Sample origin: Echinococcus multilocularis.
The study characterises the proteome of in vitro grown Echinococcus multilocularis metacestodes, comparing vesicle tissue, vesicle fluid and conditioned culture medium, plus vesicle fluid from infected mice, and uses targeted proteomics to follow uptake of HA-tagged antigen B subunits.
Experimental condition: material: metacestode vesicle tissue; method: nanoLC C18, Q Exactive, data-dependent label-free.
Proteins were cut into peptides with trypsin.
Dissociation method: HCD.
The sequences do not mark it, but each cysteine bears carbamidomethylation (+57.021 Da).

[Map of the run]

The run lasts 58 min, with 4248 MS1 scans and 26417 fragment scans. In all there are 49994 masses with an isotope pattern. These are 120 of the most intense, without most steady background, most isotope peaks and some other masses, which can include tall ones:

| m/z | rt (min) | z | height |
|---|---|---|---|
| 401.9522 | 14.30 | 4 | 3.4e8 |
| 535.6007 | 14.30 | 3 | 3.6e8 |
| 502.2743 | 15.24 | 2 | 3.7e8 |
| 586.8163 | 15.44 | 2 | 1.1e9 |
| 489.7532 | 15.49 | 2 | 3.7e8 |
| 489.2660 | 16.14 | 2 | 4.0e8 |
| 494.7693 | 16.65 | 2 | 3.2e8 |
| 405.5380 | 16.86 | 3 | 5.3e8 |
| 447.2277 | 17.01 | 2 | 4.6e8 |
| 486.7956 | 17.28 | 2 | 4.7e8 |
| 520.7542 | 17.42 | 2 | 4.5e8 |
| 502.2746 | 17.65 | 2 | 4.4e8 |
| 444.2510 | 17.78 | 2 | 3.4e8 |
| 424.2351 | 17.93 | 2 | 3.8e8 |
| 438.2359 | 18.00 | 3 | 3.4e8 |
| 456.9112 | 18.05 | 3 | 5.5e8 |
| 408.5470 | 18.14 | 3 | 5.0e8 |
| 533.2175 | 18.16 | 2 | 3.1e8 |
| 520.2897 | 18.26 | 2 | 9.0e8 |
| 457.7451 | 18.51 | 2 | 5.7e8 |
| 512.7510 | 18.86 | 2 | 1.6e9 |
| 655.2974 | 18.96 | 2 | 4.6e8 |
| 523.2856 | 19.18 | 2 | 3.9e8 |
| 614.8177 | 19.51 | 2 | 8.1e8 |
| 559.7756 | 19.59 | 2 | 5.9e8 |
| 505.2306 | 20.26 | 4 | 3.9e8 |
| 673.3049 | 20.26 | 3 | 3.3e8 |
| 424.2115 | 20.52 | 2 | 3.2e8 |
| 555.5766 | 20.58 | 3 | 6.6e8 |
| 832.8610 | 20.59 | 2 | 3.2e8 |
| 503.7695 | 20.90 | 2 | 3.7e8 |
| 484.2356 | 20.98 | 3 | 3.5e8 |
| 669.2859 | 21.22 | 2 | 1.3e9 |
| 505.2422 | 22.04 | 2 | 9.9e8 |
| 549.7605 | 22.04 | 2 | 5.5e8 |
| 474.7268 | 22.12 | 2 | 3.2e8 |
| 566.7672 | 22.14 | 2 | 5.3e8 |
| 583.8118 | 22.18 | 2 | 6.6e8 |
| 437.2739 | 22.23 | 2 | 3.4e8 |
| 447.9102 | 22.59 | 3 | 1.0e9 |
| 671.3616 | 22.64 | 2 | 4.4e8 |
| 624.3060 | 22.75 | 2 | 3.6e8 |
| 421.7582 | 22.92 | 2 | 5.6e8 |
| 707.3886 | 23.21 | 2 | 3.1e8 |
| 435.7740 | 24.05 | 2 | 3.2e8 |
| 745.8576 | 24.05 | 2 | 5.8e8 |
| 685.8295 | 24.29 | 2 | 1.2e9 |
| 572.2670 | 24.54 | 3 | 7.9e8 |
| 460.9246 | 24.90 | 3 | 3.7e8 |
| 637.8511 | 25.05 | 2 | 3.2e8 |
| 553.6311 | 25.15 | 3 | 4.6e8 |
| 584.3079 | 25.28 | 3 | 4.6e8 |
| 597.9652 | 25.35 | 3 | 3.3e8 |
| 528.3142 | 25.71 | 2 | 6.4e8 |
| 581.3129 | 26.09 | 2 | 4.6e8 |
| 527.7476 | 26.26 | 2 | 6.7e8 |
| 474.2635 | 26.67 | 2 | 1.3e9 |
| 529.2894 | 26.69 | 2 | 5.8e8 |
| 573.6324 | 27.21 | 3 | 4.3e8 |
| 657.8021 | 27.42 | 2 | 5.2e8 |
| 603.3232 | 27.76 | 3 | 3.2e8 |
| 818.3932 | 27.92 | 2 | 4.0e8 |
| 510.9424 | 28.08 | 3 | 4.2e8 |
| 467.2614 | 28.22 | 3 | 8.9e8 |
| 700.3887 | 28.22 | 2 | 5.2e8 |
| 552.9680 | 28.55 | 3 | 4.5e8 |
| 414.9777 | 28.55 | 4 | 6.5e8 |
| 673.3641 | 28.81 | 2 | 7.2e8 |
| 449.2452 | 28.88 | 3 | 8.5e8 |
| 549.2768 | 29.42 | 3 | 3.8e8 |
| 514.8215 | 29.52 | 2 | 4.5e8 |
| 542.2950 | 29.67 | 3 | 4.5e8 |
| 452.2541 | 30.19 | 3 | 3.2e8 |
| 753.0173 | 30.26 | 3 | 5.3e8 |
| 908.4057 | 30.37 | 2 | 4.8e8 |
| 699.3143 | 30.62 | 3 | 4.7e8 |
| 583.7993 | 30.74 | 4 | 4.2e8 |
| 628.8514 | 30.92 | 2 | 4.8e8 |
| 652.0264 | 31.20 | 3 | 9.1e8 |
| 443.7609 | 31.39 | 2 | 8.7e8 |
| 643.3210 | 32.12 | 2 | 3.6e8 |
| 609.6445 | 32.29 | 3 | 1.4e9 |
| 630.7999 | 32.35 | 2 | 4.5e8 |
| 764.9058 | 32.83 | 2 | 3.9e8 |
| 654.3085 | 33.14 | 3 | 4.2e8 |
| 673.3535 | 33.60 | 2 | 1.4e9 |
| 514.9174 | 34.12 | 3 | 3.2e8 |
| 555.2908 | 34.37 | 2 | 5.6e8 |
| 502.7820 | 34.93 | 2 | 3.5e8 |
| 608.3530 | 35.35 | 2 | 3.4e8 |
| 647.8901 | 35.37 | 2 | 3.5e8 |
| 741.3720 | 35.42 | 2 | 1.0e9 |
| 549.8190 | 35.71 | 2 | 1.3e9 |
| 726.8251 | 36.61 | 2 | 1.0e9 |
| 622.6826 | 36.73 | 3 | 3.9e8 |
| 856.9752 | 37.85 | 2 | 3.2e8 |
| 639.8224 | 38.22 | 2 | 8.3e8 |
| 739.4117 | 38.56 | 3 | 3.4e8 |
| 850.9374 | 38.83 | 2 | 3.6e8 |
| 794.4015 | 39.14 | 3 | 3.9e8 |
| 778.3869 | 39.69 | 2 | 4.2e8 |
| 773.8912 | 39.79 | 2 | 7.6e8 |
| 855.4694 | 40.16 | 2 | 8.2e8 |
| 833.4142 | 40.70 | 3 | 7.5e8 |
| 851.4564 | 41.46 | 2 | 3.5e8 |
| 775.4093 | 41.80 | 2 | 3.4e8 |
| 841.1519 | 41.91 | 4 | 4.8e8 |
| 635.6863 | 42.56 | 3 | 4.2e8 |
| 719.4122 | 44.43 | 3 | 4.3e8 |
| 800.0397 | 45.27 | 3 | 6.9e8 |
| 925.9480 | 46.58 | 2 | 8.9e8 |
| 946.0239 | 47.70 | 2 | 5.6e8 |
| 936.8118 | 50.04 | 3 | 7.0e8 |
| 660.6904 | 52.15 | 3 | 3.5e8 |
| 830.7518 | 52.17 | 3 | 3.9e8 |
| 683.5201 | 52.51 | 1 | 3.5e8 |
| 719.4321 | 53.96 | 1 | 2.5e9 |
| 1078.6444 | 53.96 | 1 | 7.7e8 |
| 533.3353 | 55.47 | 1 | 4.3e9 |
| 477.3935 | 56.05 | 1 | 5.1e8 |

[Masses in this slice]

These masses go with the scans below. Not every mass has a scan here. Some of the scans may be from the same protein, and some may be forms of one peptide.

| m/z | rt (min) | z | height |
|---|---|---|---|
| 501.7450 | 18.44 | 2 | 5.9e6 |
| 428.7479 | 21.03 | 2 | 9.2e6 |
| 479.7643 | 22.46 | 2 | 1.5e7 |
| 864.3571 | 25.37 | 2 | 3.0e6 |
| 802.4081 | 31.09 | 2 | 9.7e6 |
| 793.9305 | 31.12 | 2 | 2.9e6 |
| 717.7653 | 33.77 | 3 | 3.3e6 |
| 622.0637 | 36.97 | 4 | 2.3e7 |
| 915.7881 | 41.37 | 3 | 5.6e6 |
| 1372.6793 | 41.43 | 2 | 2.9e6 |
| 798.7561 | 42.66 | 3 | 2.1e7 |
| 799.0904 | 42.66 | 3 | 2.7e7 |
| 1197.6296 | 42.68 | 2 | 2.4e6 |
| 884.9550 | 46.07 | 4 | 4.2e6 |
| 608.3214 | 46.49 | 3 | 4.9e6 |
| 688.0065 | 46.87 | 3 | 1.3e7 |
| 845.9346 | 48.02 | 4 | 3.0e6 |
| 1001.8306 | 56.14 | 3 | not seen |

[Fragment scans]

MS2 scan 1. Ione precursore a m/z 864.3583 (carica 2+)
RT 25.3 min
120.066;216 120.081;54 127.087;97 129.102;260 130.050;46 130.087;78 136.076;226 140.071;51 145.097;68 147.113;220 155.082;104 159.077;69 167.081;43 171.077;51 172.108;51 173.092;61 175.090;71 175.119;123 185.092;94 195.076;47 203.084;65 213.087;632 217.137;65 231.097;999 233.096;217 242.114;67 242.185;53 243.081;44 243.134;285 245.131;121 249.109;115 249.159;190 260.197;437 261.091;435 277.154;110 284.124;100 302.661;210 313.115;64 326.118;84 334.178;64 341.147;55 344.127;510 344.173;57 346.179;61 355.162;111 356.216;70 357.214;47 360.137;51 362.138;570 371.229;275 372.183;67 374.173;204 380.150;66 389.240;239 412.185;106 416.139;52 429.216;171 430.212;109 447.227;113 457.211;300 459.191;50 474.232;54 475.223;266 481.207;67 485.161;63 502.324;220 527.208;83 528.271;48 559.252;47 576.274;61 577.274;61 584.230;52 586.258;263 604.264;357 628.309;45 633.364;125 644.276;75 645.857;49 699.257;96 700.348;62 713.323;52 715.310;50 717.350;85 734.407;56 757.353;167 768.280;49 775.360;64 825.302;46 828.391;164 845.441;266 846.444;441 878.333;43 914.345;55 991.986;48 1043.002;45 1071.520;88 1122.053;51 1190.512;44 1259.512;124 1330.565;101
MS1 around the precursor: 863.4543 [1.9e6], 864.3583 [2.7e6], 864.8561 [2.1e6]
Assigned peaks: {"y1 +T": 120.066, "y2 +E": 249.109, "y3 +M": 380.150, "y8": 825.302, "b2 +IY": 277.154, "b3 +G": 334.178, "b8": 775.360, "b13": 1190.512, "y2-H2O": 231.097, "y3-H2O": 362.138, "b5-H2O": 474.232, "b7-H2O": 628.309, "b8-H2O": 757.353, "b9-H2O": 828.391, "b14-H2O": 1259.512, "b15-H2O": 1330.565, "a2": 249.159, "int(PGE)": 284.124, "int(GPGE)": 341.147, "int(PGEA)": 355.162, "int(PGEAG)": 412.185, "int(PGEAGD)": 527.208, "immonium Y": 136.076}
Rank 1: IYGTGPGEAGDGDSAMET (prob. 90%)
From: Pre-mRNA-processing factor 19 (EmuJ_000116200, A0A087VYX4)

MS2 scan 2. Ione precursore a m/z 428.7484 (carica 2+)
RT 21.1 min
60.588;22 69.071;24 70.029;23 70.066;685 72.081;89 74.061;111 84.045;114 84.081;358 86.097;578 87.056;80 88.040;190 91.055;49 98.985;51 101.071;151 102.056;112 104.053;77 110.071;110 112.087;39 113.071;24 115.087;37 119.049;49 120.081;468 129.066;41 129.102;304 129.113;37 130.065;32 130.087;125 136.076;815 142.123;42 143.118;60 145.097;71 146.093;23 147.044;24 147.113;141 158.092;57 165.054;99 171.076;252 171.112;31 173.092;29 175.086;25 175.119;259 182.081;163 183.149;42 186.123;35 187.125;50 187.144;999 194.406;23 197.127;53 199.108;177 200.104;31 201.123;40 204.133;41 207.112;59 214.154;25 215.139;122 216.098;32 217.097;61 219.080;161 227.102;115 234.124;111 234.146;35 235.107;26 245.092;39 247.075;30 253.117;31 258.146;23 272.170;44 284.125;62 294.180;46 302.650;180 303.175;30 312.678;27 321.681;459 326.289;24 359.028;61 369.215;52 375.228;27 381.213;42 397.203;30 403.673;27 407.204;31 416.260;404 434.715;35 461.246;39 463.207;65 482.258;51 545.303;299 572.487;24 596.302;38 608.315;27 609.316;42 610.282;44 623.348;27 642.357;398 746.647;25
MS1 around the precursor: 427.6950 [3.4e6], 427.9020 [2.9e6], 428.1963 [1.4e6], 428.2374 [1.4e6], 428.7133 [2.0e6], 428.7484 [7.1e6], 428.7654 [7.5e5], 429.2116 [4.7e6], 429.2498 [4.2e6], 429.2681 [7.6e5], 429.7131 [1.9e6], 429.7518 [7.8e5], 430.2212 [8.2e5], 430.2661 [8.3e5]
Assigned peaks: {"y1 +R": 175.119, "y4 +GLA": 416.260, "y5 +E": 545.303, "y6 +P": 642.357, "y6++": 321.681, "b2 +TI": 215.139, "y1-NH3": 158.092, "y6-H2O++": 312.678, "y7-H2O++": 369.215, "b2-H2O": 197.127, "b3-H2O": 294.180, "a1": 74.061, "a2": 187.144, "int(GL-CO)": 143.118, "int(GL)": 171.112, "int(PE-CO)": 199.108, "int(PE)": 227.102, "int(PEG)": 284.125, "immonium P": 70.066, "immonium E-H2O": 84.045, "immonium L/I": 86.097, "immonium E": 102.056, "immonium R-NH3": 112.087, "immonium R": 129.113}
Rank 1: TIPEGLAR (prob. 98%)
From: Pre-mRNA-processing factor 19 (EmuJ_000116200, A0A087VYX4)

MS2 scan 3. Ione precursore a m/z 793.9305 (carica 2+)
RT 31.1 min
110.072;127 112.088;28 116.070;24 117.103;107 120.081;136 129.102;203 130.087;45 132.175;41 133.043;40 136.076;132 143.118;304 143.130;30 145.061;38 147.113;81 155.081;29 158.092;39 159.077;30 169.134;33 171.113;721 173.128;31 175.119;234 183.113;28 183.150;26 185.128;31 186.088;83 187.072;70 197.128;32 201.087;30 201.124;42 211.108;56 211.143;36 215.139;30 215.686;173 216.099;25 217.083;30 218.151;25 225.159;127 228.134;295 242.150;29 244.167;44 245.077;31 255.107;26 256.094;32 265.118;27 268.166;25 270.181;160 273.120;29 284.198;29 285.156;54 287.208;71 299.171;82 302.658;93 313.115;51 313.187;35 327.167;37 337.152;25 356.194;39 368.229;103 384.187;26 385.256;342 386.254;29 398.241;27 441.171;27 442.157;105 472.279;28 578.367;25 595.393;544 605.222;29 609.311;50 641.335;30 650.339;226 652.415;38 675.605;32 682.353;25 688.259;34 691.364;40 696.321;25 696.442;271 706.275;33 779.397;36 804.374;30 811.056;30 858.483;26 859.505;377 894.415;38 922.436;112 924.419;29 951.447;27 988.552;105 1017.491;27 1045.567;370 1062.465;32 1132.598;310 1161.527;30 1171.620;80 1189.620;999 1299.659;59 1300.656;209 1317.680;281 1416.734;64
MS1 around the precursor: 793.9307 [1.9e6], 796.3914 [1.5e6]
Assigned peaks: {"y1 +R": 175.119, "y3 +PI": 385.256, "y5 +PL": 595.393, "y6 +T": 696.442, "y7 +Y": 859.505, "y8 +E": 988.552, "y9 +G": 1045.567, "y10 +S": 1132.598, "y11 +G": 1189.620, "y12 +Q": 1317.680, "b2 +VA": 171.113, "b3 +V": 270.181, "b4 +Q": 398.241, "b13": 1299.659, "y1-NH3": 158.092, "y3-NH3": 368.229, "y5-NH3": 578.367, "y11-H2O": 1171.620, "y12-NH3": 1300.656, "y12-H2O++": 650.339, "a2": 143.118, "int(GS)": 145.061, "int(GE-CO)": 159.077, "int(PL-CO)": 183.150, "int(QG)": 186.088, "int(GE)": 187.072, "int(PL)": 211.143, "int(VQ)": 228.134, "int(QGS-H2O)": 255.107, "int(YT)": 265.118, "int(QGS)": 273.120, "int(VQG)": 285.156, "int(AVQ)": 299.171, "int(AVQG)": 356.194, "immonium R-NH3": 112.088, "immonium Y": 136.076}
Rank 1: VAVQGSGEYTPLPIR (prob. 99%)
From: Trafficking protein particle complex subunit 13 N-terminal domain-containing protein (EmuJ_001159700, A0A068YNU3)

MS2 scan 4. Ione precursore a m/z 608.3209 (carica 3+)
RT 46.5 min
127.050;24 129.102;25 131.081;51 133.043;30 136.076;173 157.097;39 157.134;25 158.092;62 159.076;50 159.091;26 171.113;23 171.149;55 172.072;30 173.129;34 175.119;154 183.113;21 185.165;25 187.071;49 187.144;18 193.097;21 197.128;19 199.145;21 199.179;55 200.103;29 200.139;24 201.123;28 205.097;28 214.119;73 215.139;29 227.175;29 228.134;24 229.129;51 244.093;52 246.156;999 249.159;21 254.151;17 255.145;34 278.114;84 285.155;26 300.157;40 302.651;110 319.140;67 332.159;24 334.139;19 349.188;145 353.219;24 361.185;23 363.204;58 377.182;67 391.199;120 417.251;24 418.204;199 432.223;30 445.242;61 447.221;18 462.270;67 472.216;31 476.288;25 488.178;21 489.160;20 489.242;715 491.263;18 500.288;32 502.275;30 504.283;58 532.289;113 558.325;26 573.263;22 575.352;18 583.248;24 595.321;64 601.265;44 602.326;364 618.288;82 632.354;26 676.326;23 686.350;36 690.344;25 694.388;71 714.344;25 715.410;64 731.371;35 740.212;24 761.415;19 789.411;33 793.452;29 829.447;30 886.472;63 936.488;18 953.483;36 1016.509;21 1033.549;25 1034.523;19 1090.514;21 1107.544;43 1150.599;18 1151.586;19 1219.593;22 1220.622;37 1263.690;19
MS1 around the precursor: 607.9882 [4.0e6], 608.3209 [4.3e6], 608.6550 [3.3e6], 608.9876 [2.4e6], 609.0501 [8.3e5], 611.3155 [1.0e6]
Assigned peaks: {"y1 +R": 175.119, "y2 +A": 246.156, "y3 +D": 361.185, "y4 +G": 418.204, "y5 +A": 489.242, "y6 +I": 602.326, "y7 +L": 715.410, "y8 +N": 829.447, "y9 +G": 886.472, "y10 +F": 1033.549, "y12 +GE": 1219.593, "b2 +VG": 157.097, "b3 +G": 214.119, "b4 +Y": 377.182, "b8": 789.411, "b9 +F": 936.488, "b11 +GN": 1107.544, "b12 +L": 1220.622, "y1-NH3": 158.092, "y2-NH3": 229.129, "y5-NH3": 472.216, "y10-NH3": 1016.509, "b11-NH3": 1090.514, "a2": 129.102, "a4": 349.188, "a8": 761.415, "int(GE-CO)": 159.076, "int(LG)": 171.113, "int(GN)": 172.072, "int(GE)": 187.071, "int(IL-CO)": 199.179, "int(NL-CO)": 200.139, "int(FG)": 205.097, "int(IL)": 227.175, "int(NL)": 228.134, "int(AGD)": 244.093, "int(GGY)": 278.114, "int(GNL)": 285.155, "int(LGE)": 300.157, "int(FGN)": 319.140, "int(GEF)": 334.139, "int(GGYI)": 391.199, "int(FGNL)": 432.223, "int(LGEF)": 447.221, "immonium Y": 136.076}
Rank 1: VGGYILGEFGNLIAGDAR with an M+1 precursor (prob. 90%)

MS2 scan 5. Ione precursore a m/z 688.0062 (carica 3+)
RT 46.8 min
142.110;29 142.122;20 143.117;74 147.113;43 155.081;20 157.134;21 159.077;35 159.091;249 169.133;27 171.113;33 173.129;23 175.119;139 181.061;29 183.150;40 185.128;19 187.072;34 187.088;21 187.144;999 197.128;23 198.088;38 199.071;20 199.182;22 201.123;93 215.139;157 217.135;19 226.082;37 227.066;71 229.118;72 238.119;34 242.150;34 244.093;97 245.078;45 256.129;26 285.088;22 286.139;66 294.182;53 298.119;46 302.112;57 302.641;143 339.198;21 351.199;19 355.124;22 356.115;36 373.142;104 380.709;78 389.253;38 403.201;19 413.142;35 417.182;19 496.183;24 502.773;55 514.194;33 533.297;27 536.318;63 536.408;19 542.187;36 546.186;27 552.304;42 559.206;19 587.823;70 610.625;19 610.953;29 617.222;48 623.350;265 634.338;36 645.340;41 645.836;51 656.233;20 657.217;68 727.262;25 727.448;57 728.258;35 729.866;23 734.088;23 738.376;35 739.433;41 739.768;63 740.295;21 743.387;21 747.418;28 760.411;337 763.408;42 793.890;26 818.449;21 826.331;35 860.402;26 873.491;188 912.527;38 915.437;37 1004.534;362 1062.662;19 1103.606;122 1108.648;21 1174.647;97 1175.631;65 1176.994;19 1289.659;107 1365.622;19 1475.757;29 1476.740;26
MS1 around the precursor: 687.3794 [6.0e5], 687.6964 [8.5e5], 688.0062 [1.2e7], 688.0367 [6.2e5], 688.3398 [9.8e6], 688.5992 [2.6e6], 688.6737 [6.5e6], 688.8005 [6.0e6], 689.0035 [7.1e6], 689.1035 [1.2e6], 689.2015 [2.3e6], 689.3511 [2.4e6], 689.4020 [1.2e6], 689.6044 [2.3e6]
Assigned peaks: {"y1 +R": 175.119, "y3 +TL": 389.253, "y4 +F": 536.318, "y5 +S": 623.350, "y6 +H": 760.411, "y6++": 380.709, "y7 +L": 873.491, "y8 +M": 1004.534, "y8++": 502.773, "y9 +V": 1103.606, "y9++": 552.304, "y10 +A": 1174.647, "y10++": 587.823, "y11 +D": 1289.659, "y11++": 645.340, "y12 +W": 1475.757, "y12++": 738.376, "y14++ +DE": 860.402, "b2 +TL": 215.139, "y6-NH3": 743.387, "y12-NH3++": 729.866, "y13-H2O++": 793.890, "y15-H2O++": 915.437, "b2-H2O": 197.128, "a2": 187.144, "int(AV-CO)": 143.117, "int(DA-CO)": 159.077, "int(AV)": 171.113, "int(DA)": 187.072, "int(DE-H2O)": 227.066, "int(LQ)": 242.150, "int(QD)": 244.093, "int(DE)": 245.078, "int(DAV)": 286.139, "int(WD)": 302.112, "int(DAVM)": 417.182, "int(DEWD)": 546.186, "immonium W": 159.091, "y11++ 13C": 645.836}
Rank 1: TLQDEWDAVMLHSFTLR (prob. 99%)
From: Pre-mRNA-processing factor 19 (EmuJ_000116200, A0A087VYX4)

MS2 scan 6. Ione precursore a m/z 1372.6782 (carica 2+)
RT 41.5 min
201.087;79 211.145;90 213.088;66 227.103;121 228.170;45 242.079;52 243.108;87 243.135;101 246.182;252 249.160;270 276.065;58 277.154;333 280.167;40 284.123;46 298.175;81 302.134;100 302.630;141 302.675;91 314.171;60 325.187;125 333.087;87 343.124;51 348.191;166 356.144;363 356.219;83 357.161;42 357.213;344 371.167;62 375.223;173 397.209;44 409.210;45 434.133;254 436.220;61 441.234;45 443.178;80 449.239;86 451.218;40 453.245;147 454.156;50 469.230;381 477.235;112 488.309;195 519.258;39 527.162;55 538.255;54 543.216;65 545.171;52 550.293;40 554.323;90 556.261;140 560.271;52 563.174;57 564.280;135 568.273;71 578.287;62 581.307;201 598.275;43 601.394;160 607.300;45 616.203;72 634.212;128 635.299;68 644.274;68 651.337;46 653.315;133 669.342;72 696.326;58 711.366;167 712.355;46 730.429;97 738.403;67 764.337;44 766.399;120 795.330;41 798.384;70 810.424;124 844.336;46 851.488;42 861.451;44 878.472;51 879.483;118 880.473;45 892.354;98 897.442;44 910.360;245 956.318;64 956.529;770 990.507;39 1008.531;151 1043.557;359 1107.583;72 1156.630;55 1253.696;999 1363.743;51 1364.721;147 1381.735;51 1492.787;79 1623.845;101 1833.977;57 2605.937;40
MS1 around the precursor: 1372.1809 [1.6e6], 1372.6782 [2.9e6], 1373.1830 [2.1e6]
Assigned peaks: {"y2 +VK": 246.182, "y3 +E": 375.223, "y4 +I": 488.309, "y5 +L": 601.394, "y6 +E": 730.429, "y8 +PE": 956.529, "y9 +S": 1043.557, "y10 +L": 1156.630, "y11 +P": 1253.696, "y12 +Q": 1381.735, "y14 +NQ": 1623.845, "y16 +PI": 1833.977, "b2 +YL": 277.154, "b3 +A": 348.191, "b4 +E": 477.235, "b5 +T": 578.287, "b6 +G": 635.299, "b7 +C": 795.330, "b8 +D": 910.360, "y2-H2O": 228.170, "y3-H2O": 357.213, "y12-H2O": 1363.743, "y12-NH3": 1364.721, "y13-NH3": 1492.787, "b5-H2O": 560.271, "b8-H2O": 892.354, "a2": 249.160, "a4": 449.239, "int(AE)": 201.087, "int(PI)": 211.145, "int(DP)": 213.088, "int(PE)": 227.103, "int(NQ)": 243.108, "int(EL)": 243.135, "int(CD)": 276.065, "int(PLS-H2O)": 280.167, "int(AET-H2O)": 284.123, "int(PLS)": 298.175, "int(AET)": 302.134, "int(LAE)": 314.171, "int(PIN)": 325.187, "int(GCD)": 333.087, "int(PEE)": 356.144, "int(ELI)": 356.219, "int(NQQ)": 371.167, "int(TGCD)": 434.133, "int(SPEE)": 443.178, "int(PINQ)": 453.245, "int(PEEL)": 469.230, "int(PINQQ)": 581.307, "int(PLSPEE)": 653.315}
Rank 1: YLAETGCDPINQQPLSPEELIEVK with an M+1 precursor (prob. 99%)
From: Pre-mRNA-processing factor 19 (EmuJ_000116200, A0A087VYX4)

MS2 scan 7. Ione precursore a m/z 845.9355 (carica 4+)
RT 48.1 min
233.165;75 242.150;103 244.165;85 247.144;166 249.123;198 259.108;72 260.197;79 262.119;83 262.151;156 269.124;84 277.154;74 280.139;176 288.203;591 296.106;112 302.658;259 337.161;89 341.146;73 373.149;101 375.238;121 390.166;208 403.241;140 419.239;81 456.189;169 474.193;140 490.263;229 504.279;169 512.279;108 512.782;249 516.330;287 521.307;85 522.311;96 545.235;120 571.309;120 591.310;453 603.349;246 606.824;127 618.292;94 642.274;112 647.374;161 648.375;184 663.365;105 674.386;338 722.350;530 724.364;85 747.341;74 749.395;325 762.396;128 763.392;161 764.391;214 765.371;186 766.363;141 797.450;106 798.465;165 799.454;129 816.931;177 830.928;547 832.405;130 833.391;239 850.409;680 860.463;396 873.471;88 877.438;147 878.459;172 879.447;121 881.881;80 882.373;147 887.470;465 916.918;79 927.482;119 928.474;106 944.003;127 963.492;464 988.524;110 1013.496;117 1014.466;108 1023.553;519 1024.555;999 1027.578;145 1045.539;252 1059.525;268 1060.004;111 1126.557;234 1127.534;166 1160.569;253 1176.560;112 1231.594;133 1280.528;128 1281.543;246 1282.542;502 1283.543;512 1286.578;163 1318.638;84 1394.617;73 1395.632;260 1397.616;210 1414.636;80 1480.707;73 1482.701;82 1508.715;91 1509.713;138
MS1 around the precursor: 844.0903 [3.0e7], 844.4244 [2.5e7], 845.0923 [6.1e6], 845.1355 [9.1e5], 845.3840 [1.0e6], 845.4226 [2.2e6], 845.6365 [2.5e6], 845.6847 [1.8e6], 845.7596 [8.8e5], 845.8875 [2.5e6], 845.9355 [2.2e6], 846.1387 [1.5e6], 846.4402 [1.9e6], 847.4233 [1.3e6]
Assigned peaks: {"y2 +LR": 288.203, "y4 +SD": 490.263, "y5 +L": 603.349, "y6 +A": 674.386, "y7 +W": 860.463, "y8 +Q": 988.524, "y9 +G": 1045.539, "y10 +D": 1160.569, "y11 +A": 1231.594, "y12 +S": 1318.638, "b3 +AHA": 280.139, "b4 +G": 337.161, "b12++": 571.309, "b13++ +A": 606.824, "b14++ +I": 663.365, "b16++ +GD": 749.395, "b17++ +Y": 830.928, "b18++ +L": 887.470, "b19++ +L": 944.003, "b10-H2O": 873.471, "b18-H2O++": 878.459, "int(AIG)": 242.150}
Rank 1: AHAGPVTGLSLHAIGDYLLSSSADGQWALSDLR with an M+2 precursor (prob. 99%)
From: Pre-mRNA-processing factor 19 (EmuJ_000116200, A0A087VYX4)

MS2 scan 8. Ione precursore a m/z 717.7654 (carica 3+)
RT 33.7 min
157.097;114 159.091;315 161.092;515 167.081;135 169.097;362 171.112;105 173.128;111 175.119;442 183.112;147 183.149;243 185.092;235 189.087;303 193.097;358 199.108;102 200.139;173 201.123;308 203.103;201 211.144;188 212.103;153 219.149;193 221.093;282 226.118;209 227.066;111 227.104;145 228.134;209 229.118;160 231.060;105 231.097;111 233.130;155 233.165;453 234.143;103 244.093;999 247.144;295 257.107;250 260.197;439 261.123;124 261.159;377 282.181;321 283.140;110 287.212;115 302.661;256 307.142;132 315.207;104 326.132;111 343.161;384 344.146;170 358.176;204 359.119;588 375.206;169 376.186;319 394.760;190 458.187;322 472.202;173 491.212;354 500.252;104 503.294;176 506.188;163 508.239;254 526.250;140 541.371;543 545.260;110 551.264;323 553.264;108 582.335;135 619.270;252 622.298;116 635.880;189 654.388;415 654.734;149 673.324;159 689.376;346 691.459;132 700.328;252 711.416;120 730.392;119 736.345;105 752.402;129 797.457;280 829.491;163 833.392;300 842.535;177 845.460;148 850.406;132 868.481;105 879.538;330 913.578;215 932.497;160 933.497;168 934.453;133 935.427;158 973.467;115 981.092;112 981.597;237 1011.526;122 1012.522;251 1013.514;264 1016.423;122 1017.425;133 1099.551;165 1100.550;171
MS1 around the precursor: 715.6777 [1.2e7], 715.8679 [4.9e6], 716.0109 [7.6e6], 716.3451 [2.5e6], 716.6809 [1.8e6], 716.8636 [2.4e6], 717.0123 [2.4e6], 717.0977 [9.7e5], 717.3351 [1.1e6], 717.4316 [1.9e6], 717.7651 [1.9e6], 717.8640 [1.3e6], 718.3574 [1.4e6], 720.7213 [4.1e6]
Assigned peaks: {"y2 +LK": 260.197, "y5 +PAI": 541.371, "y8 +TSI": 842.535, "y9 +A": 913.578, "y12++ +PPY": 635.880, "y18++": 981.092, "b2 +TS": 189.087, "b6": 654.388, "b8 +PK": 879.538, "a2": 161.092, "prec-NH3+++": 711.416, "y18++ 13C": 981.597}
Rank 1: TSPLVRPKPPYATSIPAILK with an M+2 precursor (prob. 45%)
From: Pre-mRNA-processing factor 19 (EmuJ_000116200, A0A087VYX4), if the peptide is right

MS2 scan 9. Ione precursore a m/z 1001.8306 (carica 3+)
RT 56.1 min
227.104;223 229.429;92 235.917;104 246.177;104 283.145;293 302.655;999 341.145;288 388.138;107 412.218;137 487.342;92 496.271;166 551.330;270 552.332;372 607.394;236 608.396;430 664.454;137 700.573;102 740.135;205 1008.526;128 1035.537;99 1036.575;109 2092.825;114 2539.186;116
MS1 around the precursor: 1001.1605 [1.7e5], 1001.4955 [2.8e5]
Assigned peaks: no assignments
Rank 1: unassigned

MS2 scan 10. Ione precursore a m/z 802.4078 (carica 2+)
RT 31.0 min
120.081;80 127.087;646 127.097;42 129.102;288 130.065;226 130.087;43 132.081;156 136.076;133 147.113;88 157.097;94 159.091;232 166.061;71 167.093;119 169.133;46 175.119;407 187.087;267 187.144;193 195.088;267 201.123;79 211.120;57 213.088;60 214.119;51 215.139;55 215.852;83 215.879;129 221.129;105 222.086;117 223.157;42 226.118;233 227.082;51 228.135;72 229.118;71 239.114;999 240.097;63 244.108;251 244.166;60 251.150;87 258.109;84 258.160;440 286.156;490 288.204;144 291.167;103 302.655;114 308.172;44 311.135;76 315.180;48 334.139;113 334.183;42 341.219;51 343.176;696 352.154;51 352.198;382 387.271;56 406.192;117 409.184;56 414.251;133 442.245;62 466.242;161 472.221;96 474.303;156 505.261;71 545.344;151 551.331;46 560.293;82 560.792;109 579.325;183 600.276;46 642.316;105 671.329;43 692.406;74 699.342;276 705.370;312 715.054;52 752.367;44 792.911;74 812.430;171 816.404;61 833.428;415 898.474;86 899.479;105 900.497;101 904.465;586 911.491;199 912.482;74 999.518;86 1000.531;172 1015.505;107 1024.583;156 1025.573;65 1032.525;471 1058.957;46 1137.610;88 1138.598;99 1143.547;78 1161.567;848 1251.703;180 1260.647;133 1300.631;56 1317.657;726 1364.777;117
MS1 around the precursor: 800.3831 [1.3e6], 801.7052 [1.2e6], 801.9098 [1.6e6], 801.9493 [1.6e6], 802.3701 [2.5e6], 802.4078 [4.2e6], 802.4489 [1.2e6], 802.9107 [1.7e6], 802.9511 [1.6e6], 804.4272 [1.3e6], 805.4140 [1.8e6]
Assigned peaks: {"y1 +R": 175.119, "y2 +I": 288.204, "y3 +V": 387.271, "y4 +S": 474.303, "y5 +A": 545.344, "y6 +C": 705.370, "y7 +Q": 833.428, "y8 +A": 904.465, "y9 +Q": 1032.525, "y10 +E": 1161.567, "y11 +V": 1260.647, "y12 +G": 1317.657, "y13++ +W": 752.367, "b2 +VW": 286.156, "b3 +G": 343.176, "b4 +V": 442.245, "b6 +EQ": 699.342, "y7-NH3": 816.404, "y9-NH3": 1015.505, "y10-H2O": 1143.547, "y12-NH3": 1300.631, "a2": 258.160, "a3": 315.180, "a4": 414.251, "int(GV-CO)": 129.102, "int(GV)": 157.097, "int(VE-CO)": 201.123, "int(VE)": 229.118, "int(EQ-H2O)": 240.097, "int(WG)": 244.108, "int(EQ)": 258.109, "int(WGVE)": 472.221, "immonium W": 159.091}
Rank 1: VWGVEQAQCASVIR with an M+1 precursor (prob. 99%)
From: Pre-mRNA-processing factor 19 (EmuJ_000116200, A0A087VYX4)

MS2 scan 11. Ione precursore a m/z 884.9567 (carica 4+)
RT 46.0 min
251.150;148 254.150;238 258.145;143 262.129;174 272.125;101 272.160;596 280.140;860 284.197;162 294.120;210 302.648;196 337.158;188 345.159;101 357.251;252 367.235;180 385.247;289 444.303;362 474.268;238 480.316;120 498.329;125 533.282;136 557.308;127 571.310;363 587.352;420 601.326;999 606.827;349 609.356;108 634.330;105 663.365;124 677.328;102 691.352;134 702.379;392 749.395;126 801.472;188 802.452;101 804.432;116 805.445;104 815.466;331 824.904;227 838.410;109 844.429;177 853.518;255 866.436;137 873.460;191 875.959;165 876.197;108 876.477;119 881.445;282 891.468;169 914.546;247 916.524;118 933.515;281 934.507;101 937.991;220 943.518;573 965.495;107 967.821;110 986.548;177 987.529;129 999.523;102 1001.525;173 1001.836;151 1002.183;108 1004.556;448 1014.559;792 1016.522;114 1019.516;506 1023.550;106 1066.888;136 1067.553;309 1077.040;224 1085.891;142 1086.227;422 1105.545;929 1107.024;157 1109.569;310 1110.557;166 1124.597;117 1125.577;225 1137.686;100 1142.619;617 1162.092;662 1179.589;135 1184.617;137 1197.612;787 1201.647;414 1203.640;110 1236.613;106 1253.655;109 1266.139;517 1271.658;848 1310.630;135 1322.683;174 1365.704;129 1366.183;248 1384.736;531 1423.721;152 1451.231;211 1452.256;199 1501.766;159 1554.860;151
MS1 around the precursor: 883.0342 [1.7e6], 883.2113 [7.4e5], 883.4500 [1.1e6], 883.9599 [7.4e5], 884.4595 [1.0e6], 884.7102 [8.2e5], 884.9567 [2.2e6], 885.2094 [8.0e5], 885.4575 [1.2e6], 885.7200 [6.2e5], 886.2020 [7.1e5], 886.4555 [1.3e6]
Assigned peaks: {"y3 +LRR": 444.303, "y10": 1201.647, "y10++": 601.326, "y15++": 824.904, "y16++ +L": 881.445, "y17++ +L": 937.991, "y18++ +Y": 1019.516, "y19++ +D": 1077.040, "y20++ +G": 1105.545, "y21++ +I": 1162.092, "y22++ +A": 1197.612, "y23++ +H": 1266.139, "y23+++": 844.429, "y24++ +L": 1322.683, "y25++ +S": 1366.183, "y27++ +GL": 1451.231, "y27+++": 967.821, "y28++ +T": 1501.766, "y28+++": 1001.525, "y30+++ +PV": 1066.888, "y31+++ +G": 1085.891, "y32+++ +A": 1109.569, "b3 +AHA": 280.140, "b4 +G": 337.158, "b6 +PV": 533.282, "b7 +T": 634.330, "b8 +G": 691.352, "b9 +L": 804.432, "b10 +S": 891.468, "b11 +L": 1004.556, "b12++ +H": 571.310, "b13++ +A": 606.827, "b14++ +I": 663.365, "b16++ +GD": 749.395, "b20++": 987.529, "y8-NH3": 999.523, "y10-NH3": 1184.617, "b3-H2O": 262.129, "b10-H2O": 873.460, "b11-H2O": 986.548, "int(LH)": 251.150, "int(GPV)": 254.150, "int(VTG)": 258.145, "int(TGL)": 272.160, "y31+++ 13C": 1086.227}
Rank 1: AHAGPVTGLSLHAIGDYLLSSSADGQWALSDLRR with an M+2 precursor (prob. 99%)
From: Pre-mRNA-processing factor 19 (EmuJ_000116200, A0A087VYX4)

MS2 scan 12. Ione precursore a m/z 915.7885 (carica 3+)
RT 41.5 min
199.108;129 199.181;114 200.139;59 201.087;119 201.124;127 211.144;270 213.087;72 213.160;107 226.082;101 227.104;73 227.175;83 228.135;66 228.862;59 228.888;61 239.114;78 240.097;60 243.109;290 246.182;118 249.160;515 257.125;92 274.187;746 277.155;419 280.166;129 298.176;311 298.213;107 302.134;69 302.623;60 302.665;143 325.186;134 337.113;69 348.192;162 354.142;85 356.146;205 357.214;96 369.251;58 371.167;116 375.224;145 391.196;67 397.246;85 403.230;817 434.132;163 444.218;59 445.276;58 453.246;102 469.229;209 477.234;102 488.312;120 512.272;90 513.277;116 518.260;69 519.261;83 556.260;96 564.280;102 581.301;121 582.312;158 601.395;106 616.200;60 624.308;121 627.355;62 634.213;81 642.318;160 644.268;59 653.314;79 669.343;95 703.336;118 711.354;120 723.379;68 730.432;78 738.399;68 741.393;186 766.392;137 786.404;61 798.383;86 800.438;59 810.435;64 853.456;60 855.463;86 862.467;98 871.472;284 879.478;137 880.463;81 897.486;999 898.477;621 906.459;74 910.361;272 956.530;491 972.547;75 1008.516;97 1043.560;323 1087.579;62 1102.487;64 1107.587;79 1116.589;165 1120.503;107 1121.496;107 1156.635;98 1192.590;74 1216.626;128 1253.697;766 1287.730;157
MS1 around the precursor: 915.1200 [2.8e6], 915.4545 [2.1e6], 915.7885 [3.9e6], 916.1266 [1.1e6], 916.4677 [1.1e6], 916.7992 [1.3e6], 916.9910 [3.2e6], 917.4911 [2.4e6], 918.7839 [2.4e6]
Assigned peaks: {"y2 +VK": 246.182, "y3 +E": 375.224, "y4 +I": 488.312, "y5 +L": 601.395, "y6 +E": 730.432, "y8 +PE": 956.530, "y9 +S": 1043.560, "y10 +L": 1156.635, "y11 +P": 1253.697, "y11++": 627.355, "b2 +YL": 277.155, "b3 +A": 348.192, "b4 +E": 477.234, "b8": 910.361, "b10 +PI": 1120.503, "y3-H2O": 357.214, "y9-H2O++": 513.277, "b10-H2O": 1102.487, "a2": 249.160, "int(PLS-H2O)": 280.166, "int(PLS)": 298.176, "int(AET)": 302.134, "int(PIN)": 325.186, "int(PEE)": 356.146, "int(NQQ)": 371.167, "int(TGCD)": 434.132, "int(PINQ)": 453.246, "int(PEEL)": 469.229, "int(PINQQ)": 581.301, "int(PEELI)": 582.312, "int(PLSPEE)": 653.314, "int(PEELIE)": 711.354}
Rank 1: YLAETGCDPINQQPLSPEELIEVK with an M+2 precursor (prob. 90%)
From: Pre-mRNA-processing factor 19 (EmuJ_000116200, A0A087VYX4)

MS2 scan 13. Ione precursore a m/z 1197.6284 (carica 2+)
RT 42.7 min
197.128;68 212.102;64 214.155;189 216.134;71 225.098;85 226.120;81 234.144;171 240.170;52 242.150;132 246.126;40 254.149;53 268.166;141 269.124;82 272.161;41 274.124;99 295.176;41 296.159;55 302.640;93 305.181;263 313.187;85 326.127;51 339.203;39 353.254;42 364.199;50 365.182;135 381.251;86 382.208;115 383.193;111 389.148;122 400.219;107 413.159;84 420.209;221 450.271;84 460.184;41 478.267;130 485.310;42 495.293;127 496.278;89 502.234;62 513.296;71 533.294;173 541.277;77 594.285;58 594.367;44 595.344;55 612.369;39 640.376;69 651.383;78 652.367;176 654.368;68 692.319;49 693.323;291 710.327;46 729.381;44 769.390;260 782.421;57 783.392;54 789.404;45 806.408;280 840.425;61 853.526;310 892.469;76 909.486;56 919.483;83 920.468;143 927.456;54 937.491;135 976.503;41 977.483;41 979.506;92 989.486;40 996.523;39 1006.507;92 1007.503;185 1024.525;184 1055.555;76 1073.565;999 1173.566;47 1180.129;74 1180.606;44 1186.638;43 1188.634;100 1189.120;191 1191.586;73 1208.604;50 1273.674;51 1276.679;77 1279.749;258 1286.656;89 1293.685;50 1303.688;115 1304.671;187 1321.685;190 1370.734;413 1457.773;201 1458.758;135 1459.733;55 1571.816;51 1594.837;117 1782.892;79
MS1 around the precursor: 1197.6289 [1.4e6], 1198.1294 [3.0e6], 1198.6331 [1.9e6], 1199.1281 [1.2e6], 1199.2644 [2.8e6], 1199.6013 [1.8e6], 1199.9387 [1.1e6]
Assigned peaks: {"y2 +SK": 234.144, "y3 +A": 305.181, "y4 +D": 420.209, "y5 +L": 533.294, "y6 +C": 693.323, "y7 +L": 806.408, "y8 +I": 919.483, "y9 +G": 976.503, "y10 +P": 1073.565, "y11 +I": 1186.638, "y12 +S": 1273.674, "y13 +P": 1370.734, "y14 +S": 1457.773, "y14++": 729.381, "y15 +H": 1594.837, "y17 +GM": 1782.892, "b2 +QI": 242.150, "b3 +A": 313.187, "b4 +S": 400.219, "b5 +L": 513.296, "b6 +V": 612.369, "b9 +GMH": 937.491, "b10 +S": 1024.525, "b12 +PS": 1208.604, "b13 +I": 1321.685, "y2-H2O": 216.134, "y10-H2O": 1055.555, "y15-NH3++": 789.404, "b3-H2O": 295.176, "b3-NH3": 296.159, "b4-H2O": 382.208, "b4-NH3": 383.193, "b5-H2O": 495.293, "b5-NH3": 496.278, "b6-H2O": 594.367, "b6-NH3": 595.344, "b7-H2O": 651.383, "b7-NH3": 652.367, "b8-H2O": 782.421, "b9-NH3": 920.468, "b10-H2O": 1006.507, "b10-NH3": 1007.503, "b12-NH3": 1191.586, "b13-H2O": 1303.688, "b13-NH3": 1304.671, "b15-NH3": 1458.758, "b16-NH3": 1571.816, "b19-NH3++": 979.506, "a2": 214.155, "a5": 485.310, "a10": 996.523, "a12": 1180.606, "prec-H2O++": 1188.634, "prec-NH3++": 1189.120, "int(HS)": 225.098, "int(LC-CO)": 246.126, "int(IAS-H2O)": 254.149, "int(IPG)": 268.166, "int(IAS)": 272.161, "int(LC)": 274.124, "int(GMH)": 326.127, "int(IPGI)": 381.251, "int(CLD)": 389.148, "int(GMHS)": 413.159, "int(CLDA)": 460.184, "int(LCLD)": 502.234, "int(PGILC)": 541.277, "int(PGILCL)": 654.368}
Rank 1: QIASLVGMHSPSIPGILCLDASK (prob. 99%)
From: Pre-mRNA-processing factor 19 (EmuJ_000116200, A0A087VYX4)

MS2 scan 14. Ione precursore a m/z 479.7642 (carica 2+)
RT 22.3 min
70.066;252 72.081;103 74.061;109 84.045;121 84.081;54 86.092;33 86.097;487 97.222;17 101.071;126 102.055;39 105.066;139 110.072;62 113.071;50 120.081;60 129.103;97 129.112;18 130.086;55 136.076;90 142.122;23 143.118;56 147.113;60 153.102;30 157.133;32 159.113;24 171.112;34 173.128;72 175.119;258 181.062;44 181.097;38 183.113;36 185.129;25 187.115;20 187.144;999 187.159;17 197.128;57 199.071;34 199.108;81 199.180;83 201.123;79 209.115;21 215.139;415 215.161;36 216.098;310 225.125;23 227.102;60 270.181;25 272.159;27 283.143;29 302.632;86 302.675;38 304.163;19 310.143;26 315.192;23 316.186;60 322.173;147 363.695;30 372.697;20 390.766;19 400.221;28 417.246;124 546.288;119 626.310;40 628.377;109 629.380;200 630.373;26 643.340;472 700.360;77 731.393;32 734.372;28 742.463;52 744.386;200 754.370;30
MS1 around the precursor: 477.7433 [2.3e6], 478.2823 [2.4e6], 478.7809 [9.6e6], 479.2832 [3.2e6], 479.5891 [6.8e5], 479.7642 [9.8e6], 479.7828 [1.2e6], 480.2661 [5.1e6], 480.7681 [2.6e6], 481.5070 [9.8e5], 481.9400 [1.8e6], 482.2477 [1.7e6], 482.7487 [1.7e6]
Assigned peaks: {"y1 +R": 175.119, "y2 +E": 304.163, "y3 +L": 417.246, "y4 +E": 546.288, "y5 +P": 643.340, "y5++": 322.173, "y6 +T": 744.386, "y6++": 372.697, "b2 +TL": 215.139, "b3 +T": 316.186, "y3-NH3": 400.221, "y5-NH3": 626.310, "y6-H2O++": 363.695, "b2-H2O": 197.128, "a1": 74.061, "a2": 187.144, "int(TP-CO)": 171.112, "int(TP-H2O)": 181.097, "int(TP)": 199.108, "int(PE)": 227.102, "immonium P": 70.066, "immonium E-H2O": 84.045, "immonium L/I": 86.097, "immonium E": 102.055}
Rank 1: TLTPELER (prob. 99%)
From: Pre-mRNA-processing factor 19 (EmuJ_000116200, A0A087VYX4)

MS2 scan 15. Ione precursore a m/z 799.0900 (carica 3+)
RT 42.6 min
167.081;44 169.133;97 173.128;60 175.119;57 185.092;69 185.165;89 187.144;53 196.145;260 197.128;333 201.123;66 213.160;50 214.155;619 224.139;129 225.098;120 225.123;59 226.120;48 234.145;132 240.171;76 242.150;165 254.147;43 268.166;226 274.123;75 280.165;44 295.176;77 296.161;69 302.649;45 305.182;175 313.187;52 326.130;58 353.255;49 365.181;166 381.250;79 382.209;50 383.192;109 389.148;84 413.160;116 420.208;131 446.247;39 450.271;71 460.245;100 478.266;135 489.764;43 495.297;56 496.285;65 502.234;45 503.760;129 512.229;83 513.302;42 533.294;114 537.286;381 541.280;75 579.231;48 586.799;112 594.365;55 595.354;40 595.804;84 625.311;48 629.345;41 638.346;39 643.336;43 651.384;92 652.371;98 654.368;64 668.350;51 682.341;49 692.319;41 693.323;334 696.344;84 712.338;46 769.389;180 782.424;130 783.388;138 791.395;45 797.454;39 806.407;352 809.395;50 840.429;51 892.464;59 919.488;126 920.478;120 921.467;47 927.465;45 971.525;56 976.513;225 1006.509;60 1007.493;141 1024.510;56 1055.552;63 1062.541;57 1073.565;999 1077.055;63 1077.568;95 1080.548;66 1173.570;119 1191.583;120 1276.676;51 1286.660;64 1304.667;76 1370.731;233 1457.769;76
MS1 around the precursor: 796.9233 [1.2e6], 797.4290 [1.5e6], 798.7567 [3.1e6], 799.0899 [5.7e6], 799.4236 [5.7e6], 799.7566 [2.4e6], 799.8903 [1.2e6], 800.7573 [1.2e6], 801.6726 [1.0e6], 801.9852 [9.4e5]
Assigned peaks: {"y2 +SK": 234.145, "y3 +A": 305.182, "y4 +D": 420.208, "y5 +L": 533.294, "y6 +C": 693.323, "y7 +L": 806.407, "y8 +I": 919.488, "y8++": 460.245, "y9 +G": 976.513, "y10 +P": 1073.565, "y10++": 537.286, "y13 +PSI": 1370.731, "y14 +S": 1457.769, "y21++": 1077.055, "b2 +QI": 242.150, "b3 +A": 313.187, "b5 +SL": 513.302, "y10-H2O": 1055.552, "b2-H2O": 224.139, "b2-NH3": 225.123, "b3-H2O": 295.176, "b3-NH3": 296.161, "b4-H2O": 382.209, "b4-NH3": 383.192, "b5-H2O": 495.297, "b6-H2O": 594.365, "b7-H2O": 651.384, "b7-NH3": 652.371, "b8-H2O": 782.424, "b10-H2O": 1006.509, "b10-NH3": 1007.493, "b10-H2O++": 503.760, "b12-NH3": 1191.583, "b12-H2O++": 595.804, "b13-NH3": 1304.667, "a2": 214.155, "int(SP-H2O)": 167.081, "int(SL-CO)": 173.128, "int(SP)": 185.092, "int(LV-CO)": 185.165, "int(SL)": 201.123, "int(LV)": 213.160, "int(HS)": 225.098, "int(IPG)": 268.166, "int(LC)": 274.123, "int(GMH)": 326.130, "int(IPGI)": 381.250, "int(CLD)": 389.148, "int(GMHS)": 413.160, "int(LCLD)": 502.234, "int(PGILC)": 541.280, "int(PGILCL)": 654.368}
Rank 1: QIASLVGMHSPSIPGILCLDASK with an M+1 precursor (prob. 99%)
From: Pre-mRNA-processing factor 19 (EmuJ_000116200, A0A087VYX4)

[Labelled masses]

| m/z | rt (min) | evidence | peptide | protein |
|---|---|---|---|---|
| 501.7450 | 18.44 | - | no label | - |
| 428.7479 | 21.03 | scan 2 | TIPEGLAR | Pre-mRNA-processing factor 19 (A0A087VYX4) |
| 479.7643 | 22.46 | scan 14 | TLTPELER | Pre-mRNA-processing factor 19 (A0A087VYX4) |
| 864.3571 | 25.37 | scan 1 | IYGTGPGEAGDGDSAMET | Pre-mRNA-processing factor 19 (A0A087VYX4) |
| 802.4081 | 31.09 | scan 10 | VWGVEQAQCASVIR with an M+1 precursor | Pre-mRNA-processing factor 19 (A0A087VYX4) |
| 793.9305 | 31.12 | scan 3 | VAVQGSGEYTPLPIR | Trafficking protein particle complex subunit 13 N-terminal domain-containing protein (A0A068YNU3) |
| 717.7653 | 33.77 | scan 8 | TSPLVRPKPPYATSIPAILK with an M+2 precursor (only a guess) | Pre-mRNA-processing factor 19 (A0A087VYX4), if the peptide is right |
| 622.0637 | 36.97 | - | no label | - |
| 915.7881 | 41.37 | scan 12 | YLAETGCDPINQQPLSPEELIEVK with an M+2 precursor | Pre-mRNA-processing factor 19 (A0A087VYX4) |
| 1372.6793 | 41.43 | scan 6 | YLAETGCDPINQQPLSPEELIEVK with an M+1 precursor | Pre-mRNA-processing factor 19 (A0A087VYX4) |
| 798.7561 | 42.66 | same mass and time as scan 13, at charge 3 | QIASLVGMHSPSIPGILCLDASK | Pre-mRNA-processing factor 19 (A0A087VYX4) |
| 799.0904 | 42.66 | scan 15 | QIASLVGMHSPSIPGILCLDASK with an M+1 precursor | Pre-mRNA-processing factor 19 (A0A087VYX4) |
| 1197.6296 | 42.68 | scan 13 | QIASLVGMHSPSIPGILCLDASK | Pre-mRNA-processing factor 19 (A0A087VYX4) |
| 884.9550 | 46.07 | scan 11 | AHAGPVTGLSLHAIGDYLLSSSADGQWALSDLRR with an M+2 precursor | Pre-mRNA-processing factor 19 (A0A087VYX4) |
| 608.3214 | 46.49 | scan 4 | VGGYILGEFGNLIAGDAR with an M+1 precursor | - |
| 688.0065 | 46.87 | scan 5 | TLQDEWDAVMLHSFTLR | Pre-mRNA-processing factor 19 (A0A087VYX4) |
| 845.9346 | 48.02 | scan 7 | AHAGPVTGLSLHAIGDYLLSSSADGQWALSDLR with an M+2 precursor | Pre-mRNA-processing factor 19 (A0A087VYX4) |
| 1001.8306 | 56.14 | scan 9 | no label | - |

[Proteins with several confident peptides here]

- Scans 1, 2, 5, 6, 7, 10, 11, 12, 13, 14 and 15: 9 peptides of Pre-mRNA-processing factor 19 (EmuJ_000116200, A0A087VYX4). These scans cover residues 33-56, 77-93, 195-202, 211-233, 292-339, 436-443 and 513-530 of its 530 residues. Scan 8 may belong here too.